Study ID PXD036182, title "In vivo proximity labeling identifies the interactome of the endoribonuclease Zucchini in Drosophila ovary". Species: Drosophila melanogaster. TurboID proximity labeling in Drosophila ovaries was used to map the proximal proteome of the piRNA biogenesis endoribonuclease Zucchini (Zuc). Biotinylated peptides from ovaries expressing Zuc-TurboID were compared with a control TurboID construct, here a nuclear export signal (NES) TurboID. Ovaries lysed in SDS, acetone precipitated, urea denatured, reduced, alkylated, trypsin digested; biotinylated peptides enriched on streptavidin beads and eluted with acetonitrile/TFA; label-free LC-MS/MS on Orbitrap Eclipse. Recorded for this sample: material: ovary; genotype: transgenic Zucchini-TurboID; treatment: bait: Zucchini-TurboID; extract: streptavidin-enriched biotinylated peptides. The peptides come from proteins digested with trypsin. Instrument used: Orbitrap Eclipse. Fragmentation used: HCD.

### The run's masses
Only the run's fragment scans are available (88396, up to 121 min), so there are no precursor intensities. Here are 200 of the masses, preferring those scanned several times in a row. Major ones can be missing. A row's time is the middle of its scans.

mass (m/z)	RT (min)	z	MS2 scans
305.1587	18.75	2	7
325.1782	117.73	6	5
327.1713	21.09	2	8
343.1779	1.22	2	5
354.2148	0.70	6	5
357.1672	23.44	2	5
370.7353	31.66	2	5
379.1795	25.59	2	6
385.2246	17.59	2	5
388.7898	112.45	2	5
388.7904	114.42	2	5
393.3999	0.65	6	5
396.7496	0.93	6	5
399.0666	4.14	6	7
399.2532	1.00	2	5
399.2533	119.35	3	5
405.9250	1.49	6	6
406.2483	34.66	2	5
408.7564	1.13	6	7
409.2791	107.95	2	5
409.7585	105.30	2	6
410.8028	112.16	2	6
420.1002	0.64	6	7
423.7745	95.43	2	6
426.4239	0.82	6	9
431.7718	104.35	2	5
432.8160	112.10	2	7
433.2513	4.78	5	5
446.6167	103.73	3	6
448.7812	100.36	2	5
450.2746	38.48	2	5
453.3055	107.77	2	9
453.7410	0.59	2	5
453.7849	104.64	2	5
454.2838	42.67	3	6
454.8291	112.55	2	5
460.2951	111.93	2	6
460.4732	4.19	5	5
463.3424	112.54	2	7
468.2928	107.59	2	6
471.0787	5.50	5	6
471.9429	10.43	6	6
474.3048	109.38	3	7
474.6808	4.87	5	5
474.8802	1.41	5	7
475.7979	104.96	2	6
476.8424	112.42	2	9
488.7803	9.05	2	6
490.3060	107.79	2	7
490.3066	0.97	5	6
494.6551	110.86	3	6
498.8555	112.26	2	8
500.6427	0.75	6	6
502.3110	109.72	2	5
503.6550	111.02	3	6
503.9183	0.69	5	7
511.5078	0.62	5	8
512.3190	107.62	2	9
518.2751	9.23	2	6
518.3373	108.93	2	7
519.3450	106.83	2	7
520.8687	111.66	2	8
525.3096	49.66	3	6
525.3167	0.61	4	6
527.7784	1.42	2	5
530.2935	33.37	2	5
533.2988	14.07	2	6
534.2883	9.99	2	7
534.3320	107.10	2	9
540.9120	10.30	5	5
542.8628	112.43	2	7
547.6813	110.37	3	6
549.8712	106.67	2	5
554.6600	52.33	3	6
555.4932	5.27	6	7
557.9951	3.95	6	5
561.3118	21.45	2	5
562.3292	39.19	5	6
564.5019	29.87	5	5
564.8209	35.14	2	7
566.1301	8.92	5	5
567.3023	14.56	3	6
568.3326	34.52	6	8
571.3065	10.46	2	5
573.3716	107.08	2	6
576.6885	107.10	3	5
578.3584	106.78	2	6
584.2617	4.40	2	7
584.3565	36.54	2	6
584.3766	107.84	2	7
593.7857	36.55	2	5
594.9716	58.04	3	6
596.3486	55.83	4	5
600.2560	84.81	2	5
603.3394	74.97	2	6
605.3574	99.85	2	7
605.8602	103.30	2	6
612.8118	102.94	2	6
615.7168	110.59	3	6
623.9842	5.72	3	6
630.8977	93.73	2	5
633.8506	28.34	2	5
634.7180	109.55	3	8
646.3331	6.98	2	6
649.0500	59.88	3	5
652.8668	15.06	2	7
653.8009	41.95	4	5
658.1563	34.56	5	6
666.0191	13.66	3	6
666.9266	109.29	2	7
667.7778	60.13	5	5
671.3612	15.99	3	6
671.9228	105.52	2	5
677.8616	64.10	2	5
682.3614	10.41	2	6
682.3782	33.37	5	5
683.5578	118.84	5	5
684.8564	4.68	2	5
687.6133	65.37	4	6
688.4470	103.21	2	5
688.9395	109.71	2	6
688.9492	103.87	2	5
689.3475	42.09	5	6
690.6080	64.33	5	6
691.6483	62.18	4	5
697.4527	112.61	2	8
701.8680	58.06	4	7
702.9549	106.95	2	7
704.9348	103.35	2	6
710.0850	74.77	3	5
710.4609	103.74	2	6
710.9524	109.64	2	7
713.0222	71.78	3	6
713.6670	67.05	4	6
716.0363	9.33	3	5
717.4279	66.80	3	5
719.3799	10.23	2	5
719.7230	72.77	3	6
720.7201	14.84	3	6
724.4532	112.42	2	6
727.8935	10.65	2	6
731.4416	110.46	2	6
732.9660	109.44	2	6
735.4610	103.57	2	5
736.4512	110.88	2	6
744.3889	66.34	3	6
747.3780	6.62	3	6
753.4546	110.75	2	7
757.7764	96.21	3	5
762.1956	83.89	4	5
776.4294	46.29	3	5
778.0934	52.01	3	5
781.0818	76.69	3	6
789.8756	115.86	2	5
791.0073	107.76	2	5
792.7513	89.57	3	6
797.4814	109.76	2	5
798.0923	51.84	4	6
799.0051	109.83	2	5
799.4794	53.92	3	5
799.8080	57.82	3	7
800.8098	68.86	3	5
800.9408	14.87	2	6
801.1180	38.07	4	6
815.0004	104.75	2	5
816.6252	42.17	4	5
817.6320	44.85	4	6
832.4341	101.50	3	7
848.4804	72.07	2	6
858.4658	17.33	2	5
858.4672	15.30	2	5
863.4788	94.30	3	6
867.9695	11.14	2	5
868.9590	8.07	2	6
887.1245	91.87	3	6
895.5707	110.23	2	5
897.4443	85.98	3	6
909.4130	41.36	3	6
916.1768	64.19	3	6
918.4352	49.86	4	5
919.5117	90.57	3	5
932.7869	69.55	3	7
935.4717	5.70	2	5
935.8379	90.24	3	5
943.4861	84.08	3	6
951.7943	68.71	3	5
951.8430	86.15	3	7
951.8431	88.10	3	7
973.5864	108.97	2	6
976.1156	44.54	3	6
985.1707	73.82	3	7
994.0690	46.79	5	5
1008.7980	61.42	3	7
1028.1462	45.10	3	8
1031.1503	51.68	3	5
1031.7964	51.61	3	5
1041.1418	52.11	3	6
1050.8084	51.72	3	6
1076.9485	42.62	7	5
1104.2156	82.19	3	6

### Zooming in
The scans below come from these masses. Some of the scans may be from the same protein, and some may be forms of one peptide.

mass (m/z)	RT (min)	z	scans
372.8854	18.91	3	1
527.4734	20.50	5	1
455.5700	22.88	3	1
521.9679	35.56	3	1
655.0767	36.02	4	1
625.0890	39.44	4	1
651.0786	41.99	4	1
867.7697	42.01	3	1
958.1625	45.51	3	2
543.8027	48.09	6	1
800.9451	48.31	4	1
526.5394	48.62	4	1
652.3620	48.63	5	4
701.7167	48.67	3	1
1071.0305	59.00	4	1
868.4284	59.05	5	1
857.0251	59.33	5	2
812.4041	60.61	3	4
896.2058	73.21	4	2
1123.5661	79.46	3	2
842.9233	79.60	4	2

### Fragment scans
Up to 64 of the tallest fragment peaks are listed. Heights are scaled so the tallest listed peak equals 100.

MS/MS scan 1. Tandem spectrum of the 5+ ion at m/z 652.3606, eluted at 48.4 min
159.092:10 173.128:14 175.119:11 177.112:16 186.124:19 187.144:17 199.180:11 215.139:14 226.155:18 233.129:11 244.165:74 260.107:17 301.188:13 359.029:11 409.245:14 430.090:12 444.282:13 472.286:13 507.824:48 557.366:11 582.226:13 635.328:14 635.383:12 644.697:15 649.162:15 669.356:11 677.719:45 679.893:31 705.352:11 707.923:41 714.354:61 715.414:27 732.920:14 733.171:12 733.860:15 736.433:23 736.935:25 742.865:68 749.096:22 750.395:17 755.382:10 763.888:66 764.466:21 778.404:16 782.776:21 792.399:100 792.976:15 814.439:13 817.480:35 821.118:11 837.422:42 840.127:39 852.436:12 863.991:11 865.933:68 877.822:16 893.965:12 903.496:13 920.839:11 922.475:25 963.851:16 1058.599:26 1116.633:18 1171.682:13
Ranking:
- [Carbamidomethyl]-DSQGHVFATRLTNVFIIGKGNKPYISLPK (prob. 0.15)
- DSQGH[Carbamidomethyl]VFATRLTNVFIIGKGNKPYISLPK (prob. 0.15)
- something else (prob. 0.70)
From: Small ribosomal subunit protein eS4 (RpS4, P41042), if the peptide is right
Explained peaks for the first candidate: y2-18 at 226.155, y2 at 244.165, y7(2+) at 409.245, y4 at 444.282, y13(3+) at 472.286, y5 at 557.366, b5 at 582.226, y13(2+) at 707.923, b13-18(2+) at 733.860, b13(2+) at 742.865, y14(2+) at 764.466, b14(2+) at 792.399, b22(3+) at 814.439, y7 at 817.480, b15(2+) at 865.933, b16(2+) at 922.475, y10 at 1116.633, y21-17(2+) at 1171.682

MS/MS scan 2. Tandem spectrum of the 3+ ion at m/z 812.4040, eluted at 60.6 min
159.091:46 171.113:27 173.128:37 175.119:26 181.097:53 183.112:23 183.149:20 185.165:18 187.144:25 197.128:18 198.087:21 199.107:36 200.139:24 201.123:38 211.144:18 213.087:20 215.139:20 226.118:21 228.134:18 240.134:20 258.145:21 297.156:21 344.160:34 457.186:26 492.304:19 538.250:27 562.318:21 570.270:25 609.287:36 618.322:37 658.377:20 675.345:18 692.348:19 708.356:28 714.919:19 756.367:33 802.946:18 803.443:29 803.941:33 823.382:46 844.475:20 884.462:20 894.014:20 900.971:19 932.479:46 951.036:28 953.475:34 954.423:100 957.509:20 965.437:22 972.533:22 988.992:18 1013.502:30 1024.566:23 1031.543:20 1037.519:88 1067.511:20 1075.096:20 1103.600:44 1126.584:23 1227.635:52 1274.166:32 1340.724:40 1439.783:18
Ranking:
- PTYPAGYMDVITLEKTGEFFR (prob. 0.99)
From: Small ribosomal subunit protein eS4 (RpS4, P41042)
Explained peaks: a2 at 171.113, y1 at 175.119, b2-18 at 181.097, b2 at 199.107, int PAG at 226.118, b3-18 at 344.160, y6 at 756.367, y7 at 884.462, y16(2+) at 953.475, y17(2+) at 988.992, y8 at 1013.502, y18(2+) at 1037.519, y9 at 1126.584, y10 at 1227.635, y11 at 1340.724, y12 at 1439.783

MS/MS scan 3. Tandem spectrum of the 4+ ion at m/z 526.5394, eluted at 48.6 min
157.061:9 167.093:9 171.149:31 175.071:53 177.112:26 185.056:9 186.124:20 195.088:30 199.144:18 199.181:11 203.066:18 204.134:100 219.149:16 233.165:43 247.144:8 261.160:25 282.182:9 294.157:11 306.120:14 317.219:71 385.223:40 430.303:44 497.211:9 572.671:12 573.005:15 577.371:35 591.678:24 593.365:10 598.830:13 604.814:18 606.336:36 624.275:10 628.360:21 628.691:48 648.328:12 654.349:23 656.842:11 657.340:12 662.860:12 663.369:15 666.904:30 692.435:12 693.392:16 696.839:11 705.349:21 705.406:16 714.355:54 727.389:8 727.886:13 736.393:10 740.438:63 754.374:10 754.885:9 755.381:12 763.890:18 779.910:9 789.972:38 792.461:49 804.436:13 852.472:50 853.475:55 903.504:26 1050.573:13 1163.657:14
Ranking:
- DSQGHVFATRLTNVFIIGK (prob. 0.99)
From: Small ribosomal subunit protein eS4 (RpS4, P41042)
Explained peaks: int GH-28 at 167.093, a2 at 175.071, b2-18 at 185.056, y2-18 at 186.124, int GH at 195.088, b2 at 203.066, y2 at 204.134, int VF-28 at 219.149, int FI-28 at 233.165, int VF at 247.144, int FI at 261.160, int GHV at 294.157, y3 at 317.219, y4 at 430.303, y15(3+) at 572.671, y15(3+) isotope at 573.005, y5 at 577.371, y16(3+) at 591.678, b6 at 624.275, b12-18(2+) at 648.328, b12(2+) at 657.340, y18(3+) at 663.369, y12(2+) at 666.904, b13-18(2+) at 705.349, b13(2+) at 714.355, y13(2+) at 740.438, b14-18(2+) at 754.885, b14-17(2+) at 755.381, b14(2+) at 763.890, y14(2+) at 789.972

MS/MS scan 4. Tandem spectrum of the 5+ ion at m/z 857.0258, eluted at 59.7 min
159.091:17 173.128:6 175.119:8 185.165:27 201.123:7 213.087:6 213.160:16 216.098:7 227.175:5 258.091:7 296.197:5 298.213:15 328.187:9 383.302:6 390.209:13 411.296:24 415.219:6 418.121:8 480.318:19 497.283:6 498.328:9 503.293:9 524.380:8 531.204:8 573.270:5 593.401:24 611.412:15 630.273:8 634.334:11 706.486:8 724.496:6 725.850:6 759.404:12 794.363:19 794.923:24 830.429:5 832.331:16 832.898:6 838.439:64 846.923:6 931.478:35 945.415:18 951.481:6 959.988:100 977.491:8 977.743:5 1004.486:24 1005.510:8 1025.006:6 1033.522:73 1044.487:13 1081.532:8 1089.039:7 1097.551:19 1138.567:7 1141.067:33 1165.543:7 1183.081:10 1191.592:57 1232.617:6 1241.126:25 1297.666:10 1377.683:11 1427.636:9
Ranking:
- YPDPLIHANDSVQVDIASGKITDYIKFDSGNLC[Carbamidomethyl]MITGGR (prob. 0.90)
From: Small ribosomal subunit protein eS4 (RpS4, P41042)
Explained peaks: y1 at 175.119, y4 at 390.209, y5 at 503.293, y6 at 634.334, b13(2+) at 725.850, y7 at 794.363, b15(2+) at 832.898, b9-17 at 1004.486, y11 at 1165.543, y34(3+) at 1232.617, y13 at 1427.636

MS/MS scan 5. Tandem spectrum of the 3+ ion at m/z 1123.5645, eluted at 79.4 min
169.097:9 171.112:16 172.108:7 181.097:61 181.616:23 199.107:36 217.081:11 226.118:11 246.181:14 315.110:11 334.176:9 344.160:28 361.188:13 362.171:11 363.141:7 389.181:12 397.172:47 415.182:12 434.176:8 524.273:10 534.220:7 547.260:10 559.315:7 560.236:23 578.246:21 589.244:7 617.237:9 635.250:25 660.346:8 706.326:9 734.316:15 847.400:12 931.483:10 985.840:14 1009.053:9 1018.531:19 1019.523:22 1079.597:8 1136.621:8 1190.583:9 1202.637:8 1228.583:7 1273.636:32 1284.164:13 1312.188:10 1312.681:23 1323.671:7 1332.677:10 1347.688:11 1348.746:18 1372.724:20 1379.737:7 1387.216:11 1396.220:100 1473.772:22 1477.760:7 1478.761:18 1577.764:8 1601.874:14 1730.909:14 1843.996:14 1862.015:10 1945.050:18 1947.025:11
Ranking:
- TDPTYPAGYMDVITLEKTGEFFRLVYDVK (prob. 0.99)
From: Small ribosomal subunit protein eS4 (RpS4, P41042)
Explained peaks: b2 at 217.081, int PAG at 226.118, y2 at 246.181, int PTY-18 at 344.160, int PTY at 362.171, int YPAG at 389.181, b4-18 at 397.172, b4 at 415.182, y4 at 524.273, b5-18 at 560.236, b5 at 578.246, int PAGYMD at 635.250, y19(2+) at 1136.621, y22(2+) at 1312.188, y22(2+) isotope at 1312.681, y23(2+) at 1347.688, y11 at 1372.724, y24-18(2+) at 1387.216, y24(2+) at 1396.220, y12 at 1473.772, y25(2+) at 1477.760, y13 at 1601.874, y14 at 1730.909, y15 at 1843.996, y16 at 1945.050

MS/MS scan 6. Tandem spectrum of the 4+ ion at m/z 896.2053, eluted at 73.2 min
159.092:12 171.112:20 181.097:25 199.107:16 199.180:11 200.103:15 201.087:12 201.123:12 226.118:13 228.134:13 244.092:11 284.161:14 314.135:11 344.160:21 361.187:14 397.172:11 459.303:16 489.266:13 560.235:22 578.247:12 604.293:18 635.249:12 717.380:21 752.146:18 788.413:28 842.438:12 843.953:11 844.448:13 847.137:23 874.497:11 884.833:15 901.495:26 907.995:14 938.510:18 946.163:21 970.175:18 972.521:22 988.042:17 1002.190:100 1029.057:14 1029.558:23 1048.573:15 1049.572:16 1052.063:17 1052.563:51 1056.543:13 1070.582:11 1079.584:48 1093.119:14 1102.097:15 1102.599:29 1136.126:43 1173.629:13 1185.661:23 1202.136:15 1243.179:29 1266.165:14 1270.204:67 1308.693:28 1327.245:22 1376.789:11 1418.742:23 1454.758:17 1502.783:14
Compared with scan 5, this peptide measures about 213.12 Da heavier. The peaks in common include scan 5's b5. Moved by the same mass, divided by the ion's charge: that scan's y2 to 459.303 (y4 here), y19(2+) to 1243.179 (y21(2+) here), y22(2+) to 1418.742 (y24(2+) here), y24(2+) to 1502.783 (y26(2+) here).
Ranking:
- TDPTYPAGYMDVITLEKTGEFFRLVYDVKGR (prob. 0.90)
From: Small ribosomal subunit protein eS4 (RpS4, P41042)
Explained peaks: int PAG at 226.118, b3 at 314.135, b4-18 at 397.172, y4 at 459.303, b5-18 at 560.235, b5 at 578.247, int PAGYMD at 635.249, y14(2+) at 843.953, y14(2+) isotope at 844.448, y15(2+) at 907.995, y24(3+) at 946.163, y16(2+) at 972.521, y26(3+) at 1002.190, y17(2+) at 1029.057, y17(2+) isotope at 1029.558, y27(3+) at 1056.543, y18-18(2+) at 1070.582, y18(2+) at 1079.584, y19(2+) at 1136.126, y20(2+) at 1185.661, y21(2+) at 1243.179, y22(2+) at 1308.693, y24(2+) at 1418.742, y26(2+) at 1502.783

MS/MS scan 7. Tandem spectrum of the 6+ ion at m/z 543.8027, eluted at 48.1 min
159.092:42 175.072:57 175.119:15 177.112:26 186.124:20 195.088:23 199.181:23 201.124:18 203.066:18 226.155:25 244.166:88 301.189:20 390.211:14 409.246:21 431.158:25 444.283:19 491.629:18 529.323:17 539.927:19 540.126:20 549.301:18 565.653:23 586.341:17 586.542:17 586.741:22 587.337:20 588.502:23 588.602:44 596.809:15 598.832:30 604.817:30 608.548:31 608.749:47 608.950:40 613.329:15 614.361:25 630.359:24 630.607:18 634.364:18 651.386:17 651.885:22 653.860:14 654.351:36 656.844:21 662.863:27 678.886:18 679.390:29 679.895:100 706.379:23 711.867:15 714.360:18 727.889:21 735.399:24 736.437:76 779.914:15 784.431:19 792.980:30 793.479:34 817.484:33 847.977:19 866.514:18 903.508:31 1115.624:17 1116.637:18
Ranking:
- DSQGHVFATRLTNVFIIGKGNK[Carbamidomethyl]PYISLPK (prob. 0.25)
- DSQGHVFATRLTNVFIIGK[Carbamidomethyl]GNKPYISLPK (prob. 0.15)
- something else (prob. 0.60)
From: Small ribosomal subunit protein eS4 (RpS4, P41042), if the peptide is right
Explained peaks for the first candidate: a2 at 175.072, b2 at 203.066, y2-18 at 226.155, y2 at 244.166, y7(2+) at 409.246, y4 at 444.283, y10(2+) at 587.337, y11(2+) at 651.386, y11(2+) isotope at 651.885, y12(2+) at 679.895, b13(2+) at 714.360, y13(2+) at 736.437, y14(2+) at 792.980, y14(2+) isotope at 793.479, y7 at 817.484, y15(2+) at 866.514, y9 at 1116.637

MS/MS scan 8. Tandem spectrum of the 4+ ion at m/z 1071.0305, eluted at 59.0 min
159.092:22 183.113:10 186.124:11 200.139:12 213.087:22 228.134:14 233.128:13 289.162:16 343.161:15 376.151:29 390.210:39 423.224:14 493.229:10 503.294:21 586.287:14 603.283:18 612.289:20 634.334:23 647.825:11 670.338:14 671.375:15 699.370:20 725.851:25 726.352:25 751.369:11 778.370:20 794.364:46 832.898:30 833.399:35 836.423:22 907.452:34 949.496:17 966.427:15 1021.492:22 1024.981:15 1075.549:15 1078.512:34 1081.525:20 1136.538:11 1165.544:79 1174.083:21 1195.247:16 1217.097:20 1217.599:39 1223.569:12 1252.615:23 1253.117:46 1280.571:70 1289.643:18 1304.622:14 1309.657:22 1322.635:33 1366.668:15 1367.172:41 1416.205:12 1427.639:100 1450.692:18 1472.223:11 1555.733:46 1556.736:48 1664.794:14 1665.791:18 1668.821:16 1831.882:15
The same neutral mass as scan 4, at another charge. Shared peaks include that scan's b13(2+), b15(2+), y4, y5, y6, y7, y11 and y13.
Ranking:
- YPDPLIHANDSVQVDIASGKITDYIKFDSGNLC[Carbamidomethyl]MITGGR (prob. 0.98)
From: Small ribosomal subunit protein eS4 (RpS4, P41042)
Explained peaks: int GK at 186.124, int VQ-28 at 200.139, int PD at 213.087, int VQ at 228.134, a2 at 233.128, y3 at 289.162, int QVD at 343.161, b3 at 376.151, y4 at 390.210, int PDPL at 423.224, int ITDY at 493.229, y5 at 503.294, b5 at 586.287, b11-18(2+) at 603.283, b11(2+) at 612.289, y6 at 634.334, a6 at 671.375, b6 at 699.370, b13(2+) at 725.851, b13(2+) isotope at 726.352, y14(2+) at 778.370, y7 at 794.364, b15(2+) at 832.898, b15(2+) isotope at 833.399, b7 at 836.423, y10 at 1078.512, b10 at 1136.538, y11 at 1165.544, y22(2+) at 1217.097, y22(2+) isotope at 1217.599, b11 at 1223.569, y23(2+) at 1252.615, y23(2+) isotope at 1253.117, y12 at 1280.571, b12-18 at 1304.622, b12 at 1322.635, y25(2+) at 1366.668, y25(2+) isotope at 1367.172, y26(2+) at 1416.205, y13 at 1427.639, b13 at 1450.692, y14 at 1555.733, y14 isotope at 1556.736, b15 at 1664.794, b15 isotope at 1665.791, y15 at 1668.821, y16 at 1831.882

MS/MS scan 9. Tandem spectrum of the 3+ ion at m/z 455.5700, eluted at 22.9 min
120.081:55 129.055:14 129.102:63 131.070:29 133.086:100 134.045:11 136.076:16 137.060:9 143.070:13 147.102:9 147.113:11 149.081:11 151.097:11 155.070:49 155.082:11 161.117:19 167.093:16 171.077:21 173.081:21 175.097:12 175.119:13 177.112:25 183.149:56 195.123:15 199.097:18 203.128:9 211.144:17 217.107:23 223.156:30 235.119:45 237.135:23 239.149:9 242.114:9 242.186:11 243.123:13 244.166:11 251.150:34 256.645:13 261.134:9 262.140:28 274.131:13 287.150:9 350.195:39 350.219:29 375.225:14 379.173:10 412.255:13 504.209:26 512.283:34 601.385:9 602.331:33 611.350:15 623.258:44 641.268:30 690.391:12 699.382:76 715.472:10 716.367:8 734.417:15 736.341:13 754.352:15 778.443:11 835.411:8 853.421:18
Ranking:
- HPGSFDIVHIKD (prob. 0.99)
From: Small ribosomal subunit protein eS4 (RpS4, P41042)
Explained peaks: imm F at 120.081, y1 at 134.045, b2-18 at 217.107, b2 at 235.119, int PGS at 242.114, y4(2+) at 256.645, y2 at 262.140, b3-18 at 274.131, int IVH at 350.219, y3 at 375.225, b4 at 379.173, int PGSFD at 504.209, y4 at 512.283, y5 at 611.350, b6-18 at 623.258, b6 at 641.268, b7-18 at 736.341, b7 at 754.352, b8-18 at 835.411, b8 at 853.421

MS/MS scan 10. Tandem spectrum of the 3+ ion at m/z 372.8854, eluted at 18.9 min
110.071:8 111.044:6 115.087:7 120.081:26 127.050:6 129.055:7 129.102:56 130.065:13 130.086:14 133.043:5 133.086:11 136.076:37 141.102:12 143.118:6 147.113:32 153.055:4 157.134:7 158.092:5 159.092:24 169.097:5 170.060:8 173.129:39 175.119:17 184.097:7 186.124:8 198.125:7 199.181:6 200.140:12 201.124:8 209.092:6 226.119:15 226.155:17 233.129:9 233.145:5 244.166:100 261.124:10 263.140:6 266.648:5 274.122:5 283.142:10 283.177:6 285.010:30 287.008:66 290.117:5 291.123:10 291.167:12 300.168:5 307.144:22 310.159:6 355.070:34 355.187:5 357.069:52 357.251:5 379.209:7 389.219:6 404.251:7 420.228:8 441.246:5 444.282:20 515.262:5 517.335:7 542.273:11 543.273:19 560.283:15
Ranking:
- GNKPYISLPK (prob. 0.99)
From: Small ribosomal subunit protein eS4 (RpS4, P41042)
Explained peaks: y1-18 at 129.102, y1-17 at 130.086, imm Y at 136.076, y1 at 147.113, y2-18 at 226.155, y2 at 244.166, b3-17 at 283.142, b3 at 300.168, y3 at 357.251, b4-18 at 379.209, int KPY at 389.219, y4 at 444.282, b5-18 at 542.273, b5 at 560.283

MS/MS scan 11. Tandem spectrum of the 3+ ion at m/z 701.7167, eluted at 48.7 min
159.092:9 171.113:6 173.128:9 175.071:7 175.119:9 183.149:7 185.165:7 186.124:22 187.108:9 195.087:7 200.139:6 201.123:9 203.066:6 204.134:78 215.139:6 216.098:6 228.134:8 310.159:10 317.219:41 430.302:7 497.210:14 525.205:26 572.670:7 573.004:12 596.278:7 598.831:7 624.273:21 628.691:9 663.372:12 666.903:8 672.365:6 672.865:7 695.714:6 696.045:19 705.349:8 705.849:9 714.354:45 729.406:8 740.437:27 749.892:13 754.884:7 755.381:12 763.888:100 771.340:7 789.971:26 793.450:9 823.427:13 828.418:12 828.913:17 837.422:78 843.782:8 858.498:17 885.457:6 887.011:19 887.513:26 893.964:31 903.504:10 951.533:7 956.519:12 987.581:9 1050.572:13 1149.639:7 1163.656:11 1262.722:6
The same neutral mass as scan 3, at another charge and at about the same time. The peaks in common include scan 3's b14(2+), y2, y3, y4, y12(2+), y13(2+), y14(2+) and y18(3+).
Ranking:
- DSQGHVFATRLTNVFIIGK (prob. 0.99)
From: Small ribosomal subunit protein eS4 (RpS4, P41042)
Explained peaks: int IG at 171.113, a2 at 175.071, y2-18 at 186.124, y2-17 at 187.108, int GH at 195.087, b2 at 203.066, y2 at 204.134, int LT at 215.139, int SQ at 216.098, y3 at 317.219, y4 at 430.302, a5 at 497.210, b5 at 525.205, a6 at 596.278, b6 at 624.273, y18(3+) at 663.372, y12(2+) at 666.903, parent-18(3+) at 695.714, parent-17(3+) at 696.045, b13-18(2+) at 705.349, b13-18(2+) isotope at 705.849, b13(2+) at 714.354, y13(2+) at 740.437, b14-18(2+) at 754.884, b14-17(2+) at 755.381, b14(2+) at 763.888, b7 at 771.340, y14(2+) at 789.971, b15-18(2+) at 828.418, b15-17(2+) at 828.913, b15(2+) at 837.422, y15(2+) at 858.498, b16-17(2+) at 885.457, y16(2+) at 887.011, y16(2+) isotope at 887.513, b16(2+) at 893.964, y9-17 at 987.581

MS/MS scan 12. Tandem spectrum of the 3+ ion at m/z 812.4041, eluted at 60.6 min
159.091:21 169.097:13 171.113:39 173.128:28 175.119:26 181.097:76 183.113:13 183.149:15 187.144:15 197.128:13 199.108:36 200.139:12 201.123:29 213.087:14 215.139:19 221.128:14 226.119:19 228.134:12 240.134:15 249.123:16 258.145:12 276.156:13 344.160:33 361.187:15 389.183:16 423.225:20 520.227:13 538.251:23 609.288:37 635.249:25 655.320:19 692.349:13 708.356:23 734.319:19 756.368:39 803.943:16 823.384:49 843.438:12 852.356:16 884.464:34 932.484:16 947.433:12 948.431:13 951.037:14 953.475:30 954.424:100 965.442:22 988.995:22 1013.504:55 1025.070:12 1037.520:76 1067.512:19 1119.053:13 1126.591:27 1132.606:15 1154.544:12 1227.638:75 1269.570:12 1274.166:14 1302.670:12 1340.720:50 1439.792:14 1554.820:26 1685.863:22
The same precursor as scan 2 and at about the same time. Recurring here: scan 2's y8, y9, y10, y11, y12, y16(2+), y17(2+) and y18(2+).
Ranking:
- PTYPAGYMDVITLEKTGEFFR (prob. 0.99)
From: Small ribosomal subunit protein eS4 (RpS4, P41042)
Explained peaks: int PA at 169.097, a2 at 171.113, y1 at 175.119, b2-18 at 181.097, int IT-28 at 187.144, int IT-18 at 197.128, b2 at 199.108, int IT at 215.139, int PAG at 226.119, int EK-18 at 240.134, int EK at 258.145, b3-18 at 344.160, int YPAG at 389.183, int PAGYMD at 635.249, y5 at 655.320, y6 at 756.368, y14(2+) at 843.438, y7 at 884.464, y16(2+) at 953.475, y17(2+) at 988.995, y8 at 1013.504, y18(2+) at 1037.520, y19(2+) at 1119.053, y9 at 1126.591, y10 at 1227.638, y11 at 1340.720, y12 at 1439.792, y13 at 1554.820, y14 at 1685.863

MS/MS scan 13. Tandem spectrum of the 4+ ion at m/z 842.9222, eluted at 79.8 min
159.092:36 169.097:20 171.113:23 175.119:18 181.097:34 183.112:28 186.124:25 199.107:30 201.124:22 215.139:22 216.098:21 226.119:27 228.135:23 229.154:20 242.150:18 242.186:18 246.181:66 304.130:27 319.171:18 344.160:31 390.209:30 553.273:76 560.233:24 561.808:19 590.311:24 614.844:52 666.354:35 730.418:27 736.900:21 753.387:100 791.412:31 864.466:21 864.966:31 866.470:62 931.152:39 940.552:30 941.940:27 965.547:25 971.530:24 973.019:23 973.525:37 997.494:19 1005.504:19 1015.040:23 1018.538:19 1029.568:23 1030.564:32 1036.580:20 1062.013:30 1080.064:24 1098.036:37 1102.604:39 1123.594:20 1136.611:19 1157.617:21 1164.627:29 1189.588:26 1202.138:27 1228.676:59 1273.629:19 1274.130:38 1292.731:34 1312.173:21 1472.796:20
Same neutral mass as scan 5, at another charge and at about the same time. Shared peaks include scan 5's y2, y19(2+) and y22(2+).
Ranking:
- TDPTYPAGYMDVITLEKTGEFFRLVYDVK (prob. 0.90)
From: Small ribosomal subunit protein eS4 (RpS4, P41042)
Explained peaks: y2-17 at 229.154, y2 at 246.181, b5-18 at 560.233, y24(3+) at 931.152, y16(2+) at 973.019, y16(2+) isotope at 973.525, y17(2+) at 1029.568, y19(2+) at 1136.611, y20(2+) at 1202.138, y22(2+) at 1312.173

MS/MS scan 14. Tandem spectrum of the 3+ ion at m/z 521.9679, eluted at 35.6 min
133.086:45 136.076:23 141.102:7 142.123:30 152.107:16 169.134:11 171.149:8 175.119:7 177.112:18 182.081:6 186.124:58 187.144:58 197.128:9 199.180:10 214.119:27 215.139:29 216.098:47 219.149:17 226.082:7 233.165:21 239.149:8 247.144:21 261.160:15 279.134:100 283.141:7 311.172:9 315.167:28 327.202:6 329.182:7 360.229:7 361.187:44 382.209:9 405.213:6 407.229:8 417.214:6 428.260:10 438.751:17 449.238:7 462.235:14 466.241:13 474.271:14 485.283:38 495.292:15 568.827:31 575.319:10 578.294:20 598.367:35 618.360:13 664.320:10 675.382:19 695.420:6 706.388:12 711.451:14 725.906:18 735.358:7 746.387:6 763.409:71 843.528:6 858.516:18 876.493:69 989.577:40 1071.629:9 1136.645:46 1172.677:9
Ranking:
- LTNVFIIGKGNKPY (prob. 0.99)
From: Small ribosomal subunit protein eS4 (RpS4, P41042)
Explained peaks: imm Y at 136.076, y1 at 182.081, int GK at 186.124, a2 at 187.144, b2-18 at 197.128, int NV at 214.119, b2 at 215.139, int TN at 216.098, int VF-28 at 219.149, int FI-28 at 233.165, int VF at 247.144, int FI at 261.160, y2 at 279.134, b3-18 at 311.172, int TNV at 315.167, b3 at 329.182, int VFI at 360.229, int NVF at 361.187, y7(2+) at 382.209, y3 at 407.229, int KGNK at 428.260, y8(2+) at 438.751, int TNVF at 462.235, int NVFI at 474.271, y9(2+) at 495.292, y10(2+) at 568.827, b5 at 575.319, y5 at 578.294, y11(2+) at 618.360, y12(2+) at 675.382, y6 at 706.388, y13(2+) at 725.906, y7-17 at 746.387, y7 at 763.409, b8 at 858.516, y8 at 876.493, y9 at 989.577, y10 at 1136.645

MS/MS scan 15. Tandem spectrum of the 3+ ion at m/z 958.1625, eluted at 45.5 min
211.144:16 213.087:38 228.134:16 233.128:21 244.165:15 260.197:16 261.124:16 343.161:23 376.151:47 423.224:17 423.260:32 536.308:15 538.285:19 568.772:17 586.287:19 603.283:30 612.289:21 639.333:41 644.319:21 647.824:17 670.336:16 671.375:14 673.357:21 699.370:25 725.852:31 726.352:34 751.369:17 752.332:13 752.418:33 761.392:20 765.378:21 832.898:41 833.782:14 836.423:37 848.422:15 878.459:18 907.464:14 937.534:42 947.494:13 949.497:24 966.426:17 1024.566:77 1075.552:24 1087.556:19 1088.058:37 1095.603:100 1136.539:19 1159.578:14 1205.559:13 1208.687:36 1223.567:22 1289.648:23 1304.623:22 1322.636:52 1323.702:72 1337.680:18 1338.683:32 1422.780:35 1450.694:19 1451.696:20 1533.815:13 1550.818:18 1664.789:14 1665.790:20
Relative to scan 8, the neutral mass is about 1408.63 Da lighter. Recurring here: that scan's b10, b11, b11(2+), b12, b13, b13(2+), b15 and b15(2+). Shifted by that mass: that scan's y15 to 260.197 (y2 here), y16 to 423.260 (y3 here).
Ranking:
- YPDPLIHANDSVQVDIASGKITDYIK (prob. 0.98)
From: Small ribosomal subunit protein eS4 (RpS4, P41042)
Explained peaks: int PL at 211.144, int PD at 213.087, int VQ at 228.134, a2 at 233.128, y2 at 260.197, b2 at 261.124, int QVD at 343.161, b3 at 376.151, int PDPL at 423.224, y3 at 423.260, int PDPLI at 536.308, y4 at 538.285, b10(2+) at 568.772, b5 at 586.287, b11-18(2+) at 603.283, b11(2+) at 612.289, y5 at 639.333, a6 at 671.375, b6 at 699.370, b13(2+) at 725.852, b13(2+) isotope at 726.352, y6 at 752.418, b15(2+) at 832.898, b7 at 836.423, b8 at 907.464, y8 at 937.534, y9 at 1024.566, y20(2+) at 1087.556, y20(2+) isotope at 1088.058, y10 at 1095.603, b10 at 1136.539, b22-17(2+) at 1159.578, b11-18 at 1205.559, y11 at 1208.687, b11 at 1223.567, b12-18 at 1304.623, b12 at 1322.636, y12 at 1323.702, y13 at 1422.780, b13 at 1450.694, b13 isotope at 1451.696, y14-17 at 1533.815, b15 at 1664.789, b15 isotope at 1665.790

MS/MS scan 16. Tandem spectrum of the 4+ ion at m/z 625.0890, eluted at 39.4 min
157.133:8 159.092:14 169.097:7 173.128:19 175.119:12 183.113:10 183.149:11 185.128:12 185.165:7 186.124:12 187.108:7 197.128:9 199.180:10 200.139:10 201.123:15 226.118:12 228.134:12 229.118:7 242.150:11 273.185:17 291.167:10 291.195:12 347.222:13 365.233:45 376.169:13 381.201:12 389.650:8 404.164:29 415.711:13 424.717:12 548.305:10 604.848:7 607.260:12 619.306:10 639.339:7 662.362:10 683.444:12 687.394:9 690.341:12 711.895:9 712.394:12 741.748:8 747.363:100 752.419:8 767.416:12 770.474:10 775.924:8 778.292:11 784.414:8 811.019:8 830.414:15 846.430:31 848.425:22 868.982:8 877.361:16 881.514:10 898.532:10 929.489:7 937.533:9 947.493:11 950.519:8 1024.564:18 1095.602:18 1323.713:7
Against scan 15, the neutral mass is about 375.14 Da lighter. Recurring here: scan 15's y5, y6, y8, y9, y10 and y12. Shifted by that mass, divided by the ion's charge: that scan's b10(2+) to 381.201 (b7(2+) here), b11 to 848.425 (b8 here), b11(2+) to 424.717 (b8(2+) here), b12 to 947.493 (b9 here).
Ranking:
- PLIHANDSVQVDIASGKITDYIK (prob. 0.99)
From: Small ribosomal subunit protein eS4 (RpS4, P41042)
Explained peaks: a2 at 183.149, b7(2+) at 381.201, b8-18(2+) at 415.711, b8(2+) at 424.717, y10(2+) at 548.305, y11(2+) at 604.848, y5 at 639.339, y12(2+) at 662.362, y13(2+) at 711.895, y13(2+) isotope at 712.394, y6 at 752.419, y14-17(2+) at 767.416, y14(2+) at 775.924, b22(3+) at 784.414, b8-18 at 830.414, b8 at 848.425, y16(2+) at 868.982, b9-18 at 929.489, y8 at 937.533, b9 at 947.493, y9 at 1024.564, y10 at 1095.602, y12 at 1323.713

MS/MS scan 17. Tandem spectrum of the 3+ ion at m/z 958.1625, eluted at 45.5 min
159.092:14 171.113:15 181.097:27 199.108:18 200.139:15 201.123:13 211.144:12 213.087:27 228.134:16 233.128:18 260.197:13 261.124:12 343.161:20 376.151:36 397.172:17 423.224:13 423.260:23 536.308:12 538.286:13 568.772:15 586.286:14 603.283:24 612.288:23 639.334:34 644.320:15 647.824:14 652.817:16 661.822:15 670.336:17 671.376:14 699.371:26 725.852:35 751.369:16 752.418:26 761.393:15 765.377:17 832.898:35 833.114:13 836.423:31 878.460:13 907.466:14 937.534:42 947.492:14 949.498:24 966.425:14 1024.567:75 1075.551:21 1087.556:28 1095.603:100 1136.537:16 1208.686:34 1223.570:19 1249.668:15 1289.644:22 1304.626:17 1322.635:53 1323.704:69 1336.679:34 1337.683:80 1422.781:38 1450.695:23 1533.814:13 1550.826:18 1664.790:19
Same precursor as scan 15 and at about the same time. Shared peaks include scan 15's y6, y8, y9, y10, y11, y12, y13 and y20(2+).
Ranking:
- YPDPLIHANDSVQVDIASGKITDYIK (prob. 0.90)
- PYDPLIHANDSVQVDIASGKITDYIK (prob. 0.05)
From: Small ribosomal subunit protein eS4 (RpS4, P41042)
Explained peaks for the first candidate: int VQ-28 at 200.139, int PL at 211.144, int PD at 213.087, int VQ at 228.134, a2 at 233.128, y2 at 260.197, b2 at 261.124, int QVD at 343.161, b3 at 376.151, int PDPL at 423.224, y3 at 423.260, int PDPLI at 536.308, y4 at 538.286, b10(2+) at 568.772, b5 at 586.286, b11-18(2+) at 603.283, b11(2+) at 612.288, y5 at 639.334, b12-18(2+) at 652.817, b12(2+) at 661.822, a6 at 671.376, b6 at 699.371, b13(2+) at 725.852, y6 at 752.418, b15(2+) at 832.898, y23(3+) at 833.114, b7 at 836.423, b8 at 907.466, y8 at 937.534, y9 at 1024.567, y20(2+) at 1087.556, y10 at 1095.603, b10 at 1136.537, y11 at 1208.686, b11 at 1223.570, b12-18 at 1304.626, b12 at 1322.635, y12 at 1323.704, y13 at 1422.781, b13 at 1450.695, y14-17 at 1533.814, b15 at 1664.790

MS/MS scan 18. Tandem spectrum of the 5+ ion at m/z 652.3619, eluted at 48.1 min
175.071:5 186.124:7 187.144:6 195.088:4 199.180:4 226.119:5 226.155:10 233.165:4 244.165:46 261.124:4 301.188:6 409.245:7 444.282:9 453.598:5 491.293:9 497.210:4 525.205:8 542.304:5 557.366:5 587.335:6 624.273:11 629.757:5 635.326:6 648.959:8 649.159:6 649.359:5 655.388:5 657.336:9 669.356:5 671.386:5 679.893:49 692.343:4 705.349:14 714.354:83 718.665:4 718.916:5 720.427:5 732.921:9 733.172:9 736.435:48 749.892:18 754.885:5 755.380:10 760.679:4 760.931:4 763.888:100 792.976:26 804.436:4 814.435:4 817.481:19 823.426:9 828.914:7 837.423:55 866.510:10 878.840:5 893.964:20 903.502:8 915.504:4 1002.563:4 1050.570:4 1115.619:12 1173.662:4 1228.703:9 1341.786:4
Relative to scan 3, this peptide measures about 1154.64 Da heavier. Recurring here: that scan's b6, b12(2+), b13(2+) and b14(2+).
Ranking:
- DSQGHVFATRLTNVFIIGKGNK[Carbamidomethyl]PYISLPK (prob. 0.70)
- something else (prob. 0.30)
From: Small ribosomal subunit protein eS4 (RpS4, P41042), if the peptide is right
Explained peaks: a2 at 175.071, int GK at 186.124, int GH at 195.088, y2-18 at 226.155, y2 at 244.165, int PY at 261.124, y7(2+) at 409.245, y4 at 444.282, y12(3+) at 453.598, y13(3+) at 491.293, a5 at 497.210, b5 at 525.205, y5 at 557.366, y10(2+) at 587.335, b6 at 624.273, parent-17(5+) at 648.959, parent-17(5+) isotope at 649.159, parent-17(5+) 2nd isotope at 649.359, b12(2+) at 657.336, y12-17(2+) at 671.386, y12(2+) at 679.893, b13-18(2+) at 705.349, b13(2+) at 714.354, y6 at 720.427, y13(2+) at 736.435, b14-18(2+) at 754.885, b14-17(2+) at 755.380, b14(2+) at 763.888, y14(2+) at 792.976, b22(3+) at 814.435, y7 at 817.481, b15-17(2+) at 828.914, b15(2+) at 837.423, y15(2+) at 866.510, y23(3+) at 878.840, b16(2+) at 893.964, y10 at 1173.662

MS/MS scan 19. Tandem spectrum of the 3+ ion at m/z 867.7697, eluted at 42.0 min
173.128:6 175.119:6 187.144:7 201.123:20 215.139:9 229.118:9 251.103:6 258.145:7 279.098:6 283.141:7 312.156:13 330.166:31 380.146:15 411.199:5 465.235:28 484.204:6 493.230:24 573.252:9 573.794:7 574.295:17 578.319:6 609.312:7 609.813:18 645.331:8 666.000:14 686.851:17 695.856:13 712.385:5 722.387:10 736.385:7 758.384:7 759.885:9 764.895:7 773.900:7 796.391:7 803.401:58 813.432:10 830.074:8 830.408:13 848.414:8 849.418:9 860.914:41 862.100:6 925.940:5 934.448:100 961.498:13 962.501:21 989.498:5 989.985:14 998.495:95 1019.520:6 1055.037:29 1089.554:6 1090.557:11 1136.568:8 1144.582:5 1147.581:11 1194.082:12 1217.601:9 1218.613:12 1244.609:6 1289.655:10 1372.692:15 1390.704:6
Ranking:
- ITDYIKFDSGNLC[Carbamidomethyl]MITGGRNLGR (prob. 0.90)
From: Small ribosomal subunit protein eS4 (RpS4, P41042)
Explained peaks: y1 at 175.119, a2 at 187.144, b2 at 215.139, int DY-28 at 251.103, int DY at 279.098, b3-18 at 312.156, b3 at 330.166, int TDY at 380.146, a4 at 465.235, b4 at 493.230, y7-17 at 712.385, y14(2+) at 759.885, y21(3+) at 796.391, y15(2+) at 803.401, y8-17 at 813.432, y22(3+) at 830.074, y22(3+) isotope at 830.408, y16(2+) at 860.914, parent-17(3+) at 862.100, y17-17(2+) at 925.940, y17(2+) at 934.448, y18-18(2+) at 989.498, y18-17(2+) at 989.985, y18(2+) at 998.495, y19(2+) at 1055.037, y20(2+) at 1136.568, y21(2+) at 1194.082, y22(2+) at 1244.609

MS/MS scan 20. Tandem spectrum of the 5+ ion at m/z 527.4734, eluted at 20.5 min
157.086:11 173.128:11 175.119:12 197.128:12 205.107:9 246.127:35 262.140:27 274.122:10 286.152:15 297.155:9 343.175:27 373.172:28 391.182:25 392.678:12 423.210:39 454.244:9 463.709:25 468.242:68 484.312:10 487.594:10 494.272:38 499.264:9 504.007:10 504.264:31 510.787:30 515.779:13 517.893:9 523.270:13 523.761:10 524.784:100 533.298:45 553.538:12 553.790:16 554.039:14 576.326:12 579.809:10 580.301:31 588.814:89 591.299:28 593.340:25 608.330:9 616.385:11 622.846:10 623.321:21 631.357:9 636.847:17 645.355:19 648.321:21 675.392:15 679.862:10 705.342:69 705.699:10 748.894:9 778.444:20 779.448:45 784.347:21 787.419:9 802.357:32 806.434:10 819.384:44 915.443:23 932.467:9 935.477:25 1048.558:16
Ranking:
- ERHPGSFDIVHIKDSQGHVFATR (prob. 0.99)
From: Small ribosomal subunit protein eS4 (RpS4, P41042)
Explained peaks: y1 at 175.119, b2 at 286.152, b3 at 423.210, b8(2+) at 463.709, y4 at 494.272, y13(3+) at 499.264, y5 at 593.340, y11(2+) at 623.321, y12(2+) at 679.862, y7 at 787.419, b16-17(2+) at 915.443

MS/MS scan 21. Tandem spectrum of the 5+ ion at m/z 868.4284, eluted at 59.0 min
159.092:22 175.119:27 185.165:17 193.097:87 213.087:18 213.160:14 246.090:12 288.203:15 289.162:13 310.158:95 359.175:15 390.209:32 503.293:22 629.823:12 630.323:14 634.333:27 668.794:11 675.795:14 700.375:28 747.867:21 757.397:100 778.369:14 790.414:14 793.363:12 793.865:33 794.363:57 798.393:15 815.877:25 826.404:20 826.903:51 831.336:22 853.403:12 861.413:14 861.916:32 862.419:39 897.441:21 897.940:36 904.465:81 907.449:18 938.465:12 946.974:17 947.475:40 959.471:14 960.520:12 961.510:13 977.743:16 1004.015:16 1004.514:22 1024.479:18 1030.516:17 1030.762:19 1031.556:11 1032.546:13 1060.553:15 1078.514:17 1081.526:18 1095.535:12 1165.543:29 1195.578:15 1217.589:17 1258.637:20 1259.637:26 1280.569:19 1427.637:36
Ranking:
- [Carbamidomethyl]-YPDPLIHANDSVQVDIASGKITDYIKFDSGNLC[Carbamidomethyl]MITGGR (prob. 0.30)
- YPDPLIH[Carbamidomethyl]ANDSVQVDIASGKITDYIKFDSGNLC[Carbamidomethyl]MITGGR (prob. 0.05)
- something else (prob. 0.65)
From: Small ribosomal subunit protein eS4 (RpS4, P41042), if the peptide is right
Explained peaks for the first candidate: y1 at 175.119, a1 at 193.097, y3 at 289.162, y4 at 390.209, y5 at 503.293, y6 at 634.333, y14(2+) at 778.369, y7 at 794.363, y15-17(2+) at 826.404, b15(2+) at 861.413, y8 at 907.449, y18(2+) at 1024.479, y11 at 1165.543, y13 at 1427.637

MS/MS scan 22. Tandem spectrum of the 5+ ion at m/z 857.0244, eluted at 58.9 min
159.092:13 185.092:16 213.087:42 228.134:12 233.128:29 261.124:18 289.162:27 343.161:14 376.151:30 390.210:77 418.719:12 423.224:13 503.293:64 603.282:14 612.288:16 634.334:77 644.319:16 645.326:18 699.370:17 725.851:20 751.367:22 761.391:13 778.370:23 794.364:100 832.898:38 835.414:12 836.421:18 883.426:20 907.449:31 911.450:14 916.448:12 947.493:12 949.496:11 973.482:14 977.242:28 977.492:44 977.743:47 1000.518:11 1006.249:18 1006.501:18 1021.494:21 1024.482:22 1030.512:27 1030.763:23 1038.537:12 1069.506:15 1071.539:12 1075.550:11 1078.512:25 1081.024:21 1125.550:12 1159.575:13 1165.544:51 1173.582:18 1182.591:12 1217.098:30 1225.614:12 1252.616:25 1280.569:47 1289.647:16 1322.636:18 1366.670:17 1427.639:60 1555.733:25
The same precursor as scan 4. Recurring here: that scan's b13(2+), b15(2+), y4, y5, y6, y7, y11 and y13.
Ranking:
- YPDPLIHANDSVQVDIASGKITDYIKFDSGNLC[Carbamidomethyl]MITGGR (prob. 0.99)
From: Small ribosomal subunit protein eS4 (RpS4, P41042)
Explained peaks: int PD-28 at 185.092, int PD at 213.087, int VQ at 228.134, a2 at 233.128, b2 at 261.124, y3 at 289.162, int QVD at 343.161, b3 at 376.151, y4 at 390.210, b7(2+) at 418.719, int PDPL at 423.224, y5 at 503.293, b11-18(2+) at 603.282, b11(2+) at 612.288, y6 at 634.334, b6 at 699.370, b13(2+) at 725.851, y14(2+) at 778.370, y7 at 794.364, b15(2+) at 832.898, y23(3+) at 835.414, y25(3+) at 911.450, y16(2+) at 916.448, y18(2+) at 1024.482, y10 at 1078.512, y19(2+) at 1081.024, b31(3+) at 1125.550, b22-17(2+) at 1159.575, y11 at 1165.544, y21(2+) at 1173.582, y22(2+) at 1217.098, b23(2+) at 1225.614, y23(2+) at 1252.616, y12 at 1280.569, b12 at 1322.636, y25(2+) at 1366.670, y13 at 1427.639, y14 at 1555.733

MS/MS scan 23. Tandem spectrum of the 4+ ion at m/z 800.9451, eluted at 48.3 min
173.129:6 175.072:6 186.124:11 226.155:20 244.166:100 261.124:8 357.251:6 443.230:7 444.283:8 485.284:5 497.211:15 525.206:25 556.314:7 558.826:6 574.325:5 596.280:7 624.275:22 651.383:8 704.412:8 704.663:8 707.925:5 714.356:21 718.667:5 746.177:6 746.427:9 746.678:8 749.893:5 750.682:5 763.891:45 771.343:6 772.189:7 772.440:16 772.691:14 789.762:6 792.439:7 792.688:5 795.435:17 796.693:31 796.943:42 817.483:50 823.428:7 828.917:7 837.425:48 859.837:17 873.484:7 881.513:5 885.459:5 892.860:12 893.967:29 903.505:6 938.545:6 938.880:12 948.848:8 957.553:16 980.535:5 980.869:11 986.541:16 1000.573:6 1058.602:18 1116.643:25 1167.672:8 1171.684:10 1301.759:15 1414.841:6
Against scan 3, the neutral mass is about 1097.62 Da heavier. The peaks in common include that scan's b6, b13(2+) and b14(2+). Moved by the same mass, divided by the ion's charge: that scan's y2 to 1301.759 (y12 here), y3 to 1414.841 (y13 here), y15(3+) to 938.545 (y25(3+) here), y16(3+) to 957.553 (y26(3+) here).
Ranking:
- DSQGHVFATRLTNVFIIGKGNKPYISLPK (prob. 0.99)
From: Small ribosomal subunit protein eS4 (RpS4, P41042)
Explained peaks: a2 at 175.072, int GK at 186.124, y2-18 at 226.155, y2 at 244.166, int PY at 261.124, y3 at 357.251, y4 at 444.283, int RLTN at 485.284, a5 at 497.211, b5 at 525.206, y10(2+) at 558.826, int PYISL at 574.325, a6 at 596.280, b6 at 624.275, y12(2+) at 651.383, y13(2+) at 707.925, b13(2+) at 714.356, b14(2+) at 763.891, b7 at 771.343, y28(4+) at 772.189, y28(4+) isotope at 772.440, y28(4+) 2nd isotope at 772.691, b22(3+) at 795.435, parent-17(4+) at 796.693, parent-17(4+) isotope at 796.943, y7 at 817.483, b15-17(2+) at 828.917, b15(2+) at 837.425, y23(3+) at 859.837, b16-17(2+) at 885.459, y24(3+) at 892.860, b16(2+) at 893.967, y25(3+) at 938.545, y25(3+) isotope at 938.880, b26(3+) at 948.848, y26(3+) at 957.553, b27(3+) at 986.541, y10 at 1116.643, y21-17(2+) at 1171.684, y12 at 1301.759, y13 at 1414.841

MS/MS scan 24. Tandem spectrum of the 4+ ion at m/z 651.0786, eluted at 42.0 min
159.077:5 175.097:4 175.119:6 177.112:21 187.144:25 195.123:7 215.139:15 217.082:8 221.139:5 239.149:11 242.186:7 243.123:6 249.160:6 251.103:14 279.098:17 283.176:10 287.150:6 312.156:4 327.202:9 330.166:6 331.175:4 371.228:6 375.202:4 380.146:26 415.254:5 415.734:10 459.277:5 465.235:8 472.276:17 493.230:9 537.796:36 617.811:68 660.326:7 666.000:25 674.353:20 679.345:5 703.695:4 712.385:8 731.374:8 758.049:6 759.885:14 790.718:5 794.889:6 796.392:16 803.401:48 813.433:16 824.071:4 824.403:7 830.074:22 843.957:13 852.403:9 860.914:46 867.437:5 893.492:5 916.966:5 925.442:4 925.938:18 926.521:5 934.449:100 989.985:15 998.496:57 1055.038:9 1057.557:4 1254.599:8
The same neutral mass as scan 19, in a different charge state and at about the same time. Shared peaks include that scan's y14(2+), y15(2+), y16(2+), y17(2+), y18(2+), y19(2+), y21(3+) and y22(3+).
Ranking:
- ITDYIKFDSGNLC[Carbamidomethyl]MITGGRNLGR (prob. 0.99)
From: Small ribosomal subunit protein eS4 (RpS4, P41042)
Explained peaks: int TG at 159.077, y1 at 175.119, a2 at 187.144, b2 at 215.139, int TD at 217.082, int IK at 242.186, int DY-28 at 251.103, int DY at 279.098, b3-18 at 312.156, b3 at 330.166, int TDY at 380.146, y8(2+) at 415.734, a4 at 465.235, y9(2+) at 472.276, b4 at 493.230, y10(2+) at 537.796, y11(2+) at 617.811, y18(3+) at 666.000, y12(2+) at 674.353, y19(3+) at 703.695, y7-17 at 712.385, y13(2+) at 731.374, y20(3+) at 758.049, y14(2+) at 759.885, b21(3+) at 790.718, y15-17(2+) at 794.889, y21(3+) at 796.392, y15(2+) at 803.401, y8-17 at 813.433, y22(3+) at 830.074, y16-17(2+) at 852.403, y16(2+) at 860.914, y17-18(2+) at 925.442, y17-17(2+) at 925.938, y9-17 at 926.521, y17(2+) at 934.449, y18-17(2+) at 989.985, y18(2+) at 998.496, y19(2+) at 1055.038, y10-17 at 1057.557, b11 at 1254.599

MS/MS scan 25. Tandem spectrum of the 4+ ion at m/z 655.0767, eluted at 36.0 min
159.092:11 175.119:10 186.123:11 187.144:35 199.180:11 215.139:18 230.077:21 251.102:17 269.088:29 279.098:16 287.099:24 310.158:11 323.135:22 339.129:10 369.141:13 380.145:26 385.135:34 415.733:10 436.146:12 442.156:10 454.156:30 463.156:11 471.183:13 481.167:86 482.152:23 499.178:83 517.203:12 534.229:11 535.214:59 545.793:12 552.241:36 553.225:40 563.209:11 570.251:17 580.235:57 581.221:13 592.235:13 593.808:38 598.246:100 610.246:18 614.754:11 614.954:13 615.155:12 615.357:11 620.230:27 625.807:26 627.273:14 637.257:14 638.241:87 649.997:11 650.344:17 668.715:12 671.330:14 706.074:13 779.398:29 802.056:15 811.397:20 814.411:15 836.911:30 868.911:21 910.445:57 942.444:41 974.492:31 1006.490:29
Against scan 19, the neutral mass is about 15.99 Da heavier. Shared peaks include that scan's b2 and y1. Shifted by that mass, divided by the ion's charge: that scan's y15(2+) to 811.397, y16(2+) to 868.911, y17(2+) to 942.444, y18(2+) to 1006.490.
Ranking:
- ITDYIKFDSGNLC[Carbamidomethyl]M[Oxidation]ITGGRNLGR (prob. 0.90)
From: Small ribosomal subunit protein eS4 (RpS4, P41042)
Explained peaks: y1 at 175.119, a2 at 187.144, b2 at 215.139, y8(2+) at 415.733, y10(2+) at 545.793, y11-64(2+) at 593.808, y11(2+) at 625.807, y18(3+) at 671.330, y15-64(2+) at 779.398, y15(2+) at 811.397, y16-64(2+) at 836.911, y16(2+) at 868.911, y17-64(2+) at 910.445, y17(2+) at 942.444, y18-64(2+) at 974.492, y18(2+) at 1006.490

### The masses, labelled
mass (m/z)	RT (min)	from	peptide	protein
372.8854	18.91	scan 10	GNKPYISLPK	RpS4
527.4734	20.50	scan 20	ERHPGSFDIVHIKDSQGHVFATR	RpS4
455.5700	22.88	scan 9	HPGSFDIVHIKD	RpS4
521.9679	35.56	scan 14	LTNVFIIGKGNKPY	RpS4
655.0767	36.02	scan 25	ITDYIKFDSGNLC[Carbamidomethyl]M[Oxidation]ITGGRNLGR	RpS4
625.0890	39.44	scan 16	PLIHANDSVQVDIASGKITDYIK	RpS4
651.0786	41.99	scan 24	ITDYIKFDSGNLC[Carbamidomethyl]MITGGRNLGR	RpS4
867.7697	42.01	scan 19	ITDYIKFDSGNLC[Carbamidomethyl]MITGGRNLGR	RpS4
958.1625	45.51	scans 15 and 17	YPDPLIHANDSVQVDIASGKITDYIK	RpS4
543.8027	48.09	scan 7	DSQGHVFATRLTNVFIIGKGNK[Carbamidomethyl]PYISLPK (only a guess)	RpS4, if the peptide is right
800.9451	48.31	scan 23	DSQGHVFATRLTNVFIIGKGNKPYISLPK	RpS4
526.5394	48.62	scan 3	DSQGHVFATRLTNVFIIGK	RpS4
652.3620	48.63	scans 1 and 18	DSQGHVFATRLTNVFIIGKGNK[Carbamidomethyl]PYISLPK (uncertain)	RpS4, if the peptide is right
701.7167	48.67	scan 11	DSQGHVFATRLTNVFIIGK	RpS4
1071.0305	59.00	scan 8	YPDPLIHANDSVQVDIASGKITDYIKFDSGNLC[Carbamidomethyl]MITGGR	RpS4
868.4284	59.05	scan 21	[Carbamidomethyl]-YPDPLIHANDSVQVDIASGKITDYIKFDSGNLC[Carbamidomethyl]MITGGR (only a guess)	RpS4, if the peptide is right
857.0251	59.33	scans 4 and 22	YPDPLIHANDSVQVDIASGKITDYIKFDSGNLC[Carbamidomethyl]MITGGR	RpS4
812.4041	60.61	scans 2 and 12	PTYPAGYMDVITLEKTGEFFR	RpS4
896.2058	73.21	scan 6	TDPTYPAGYMDVITLEKTGEFFRLVYDVKGR	RpS4
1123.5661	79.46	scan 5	TDPTYPAGYMDVITLEKTGEFFRLVYDVK	RpS4
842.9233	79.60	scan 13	TDPTYPAGYMDVITLEKTGEFFRLVYDVK	RpS4

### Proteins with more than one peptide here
- Scans 2, 3, 4, 5, 6, 8, 9, 10, 11, 12, 13, 14, 15, 16, 17, 19, 20, 22, 23, 24 and 25: 13 peptides of Small ribosomal subunit protein eS4 (RpS4, P41042). These scans cover residues 78-108, 149-191 and 199-240 of its 261 residues. Scans 1, 7, 18 and 21 may belong here too.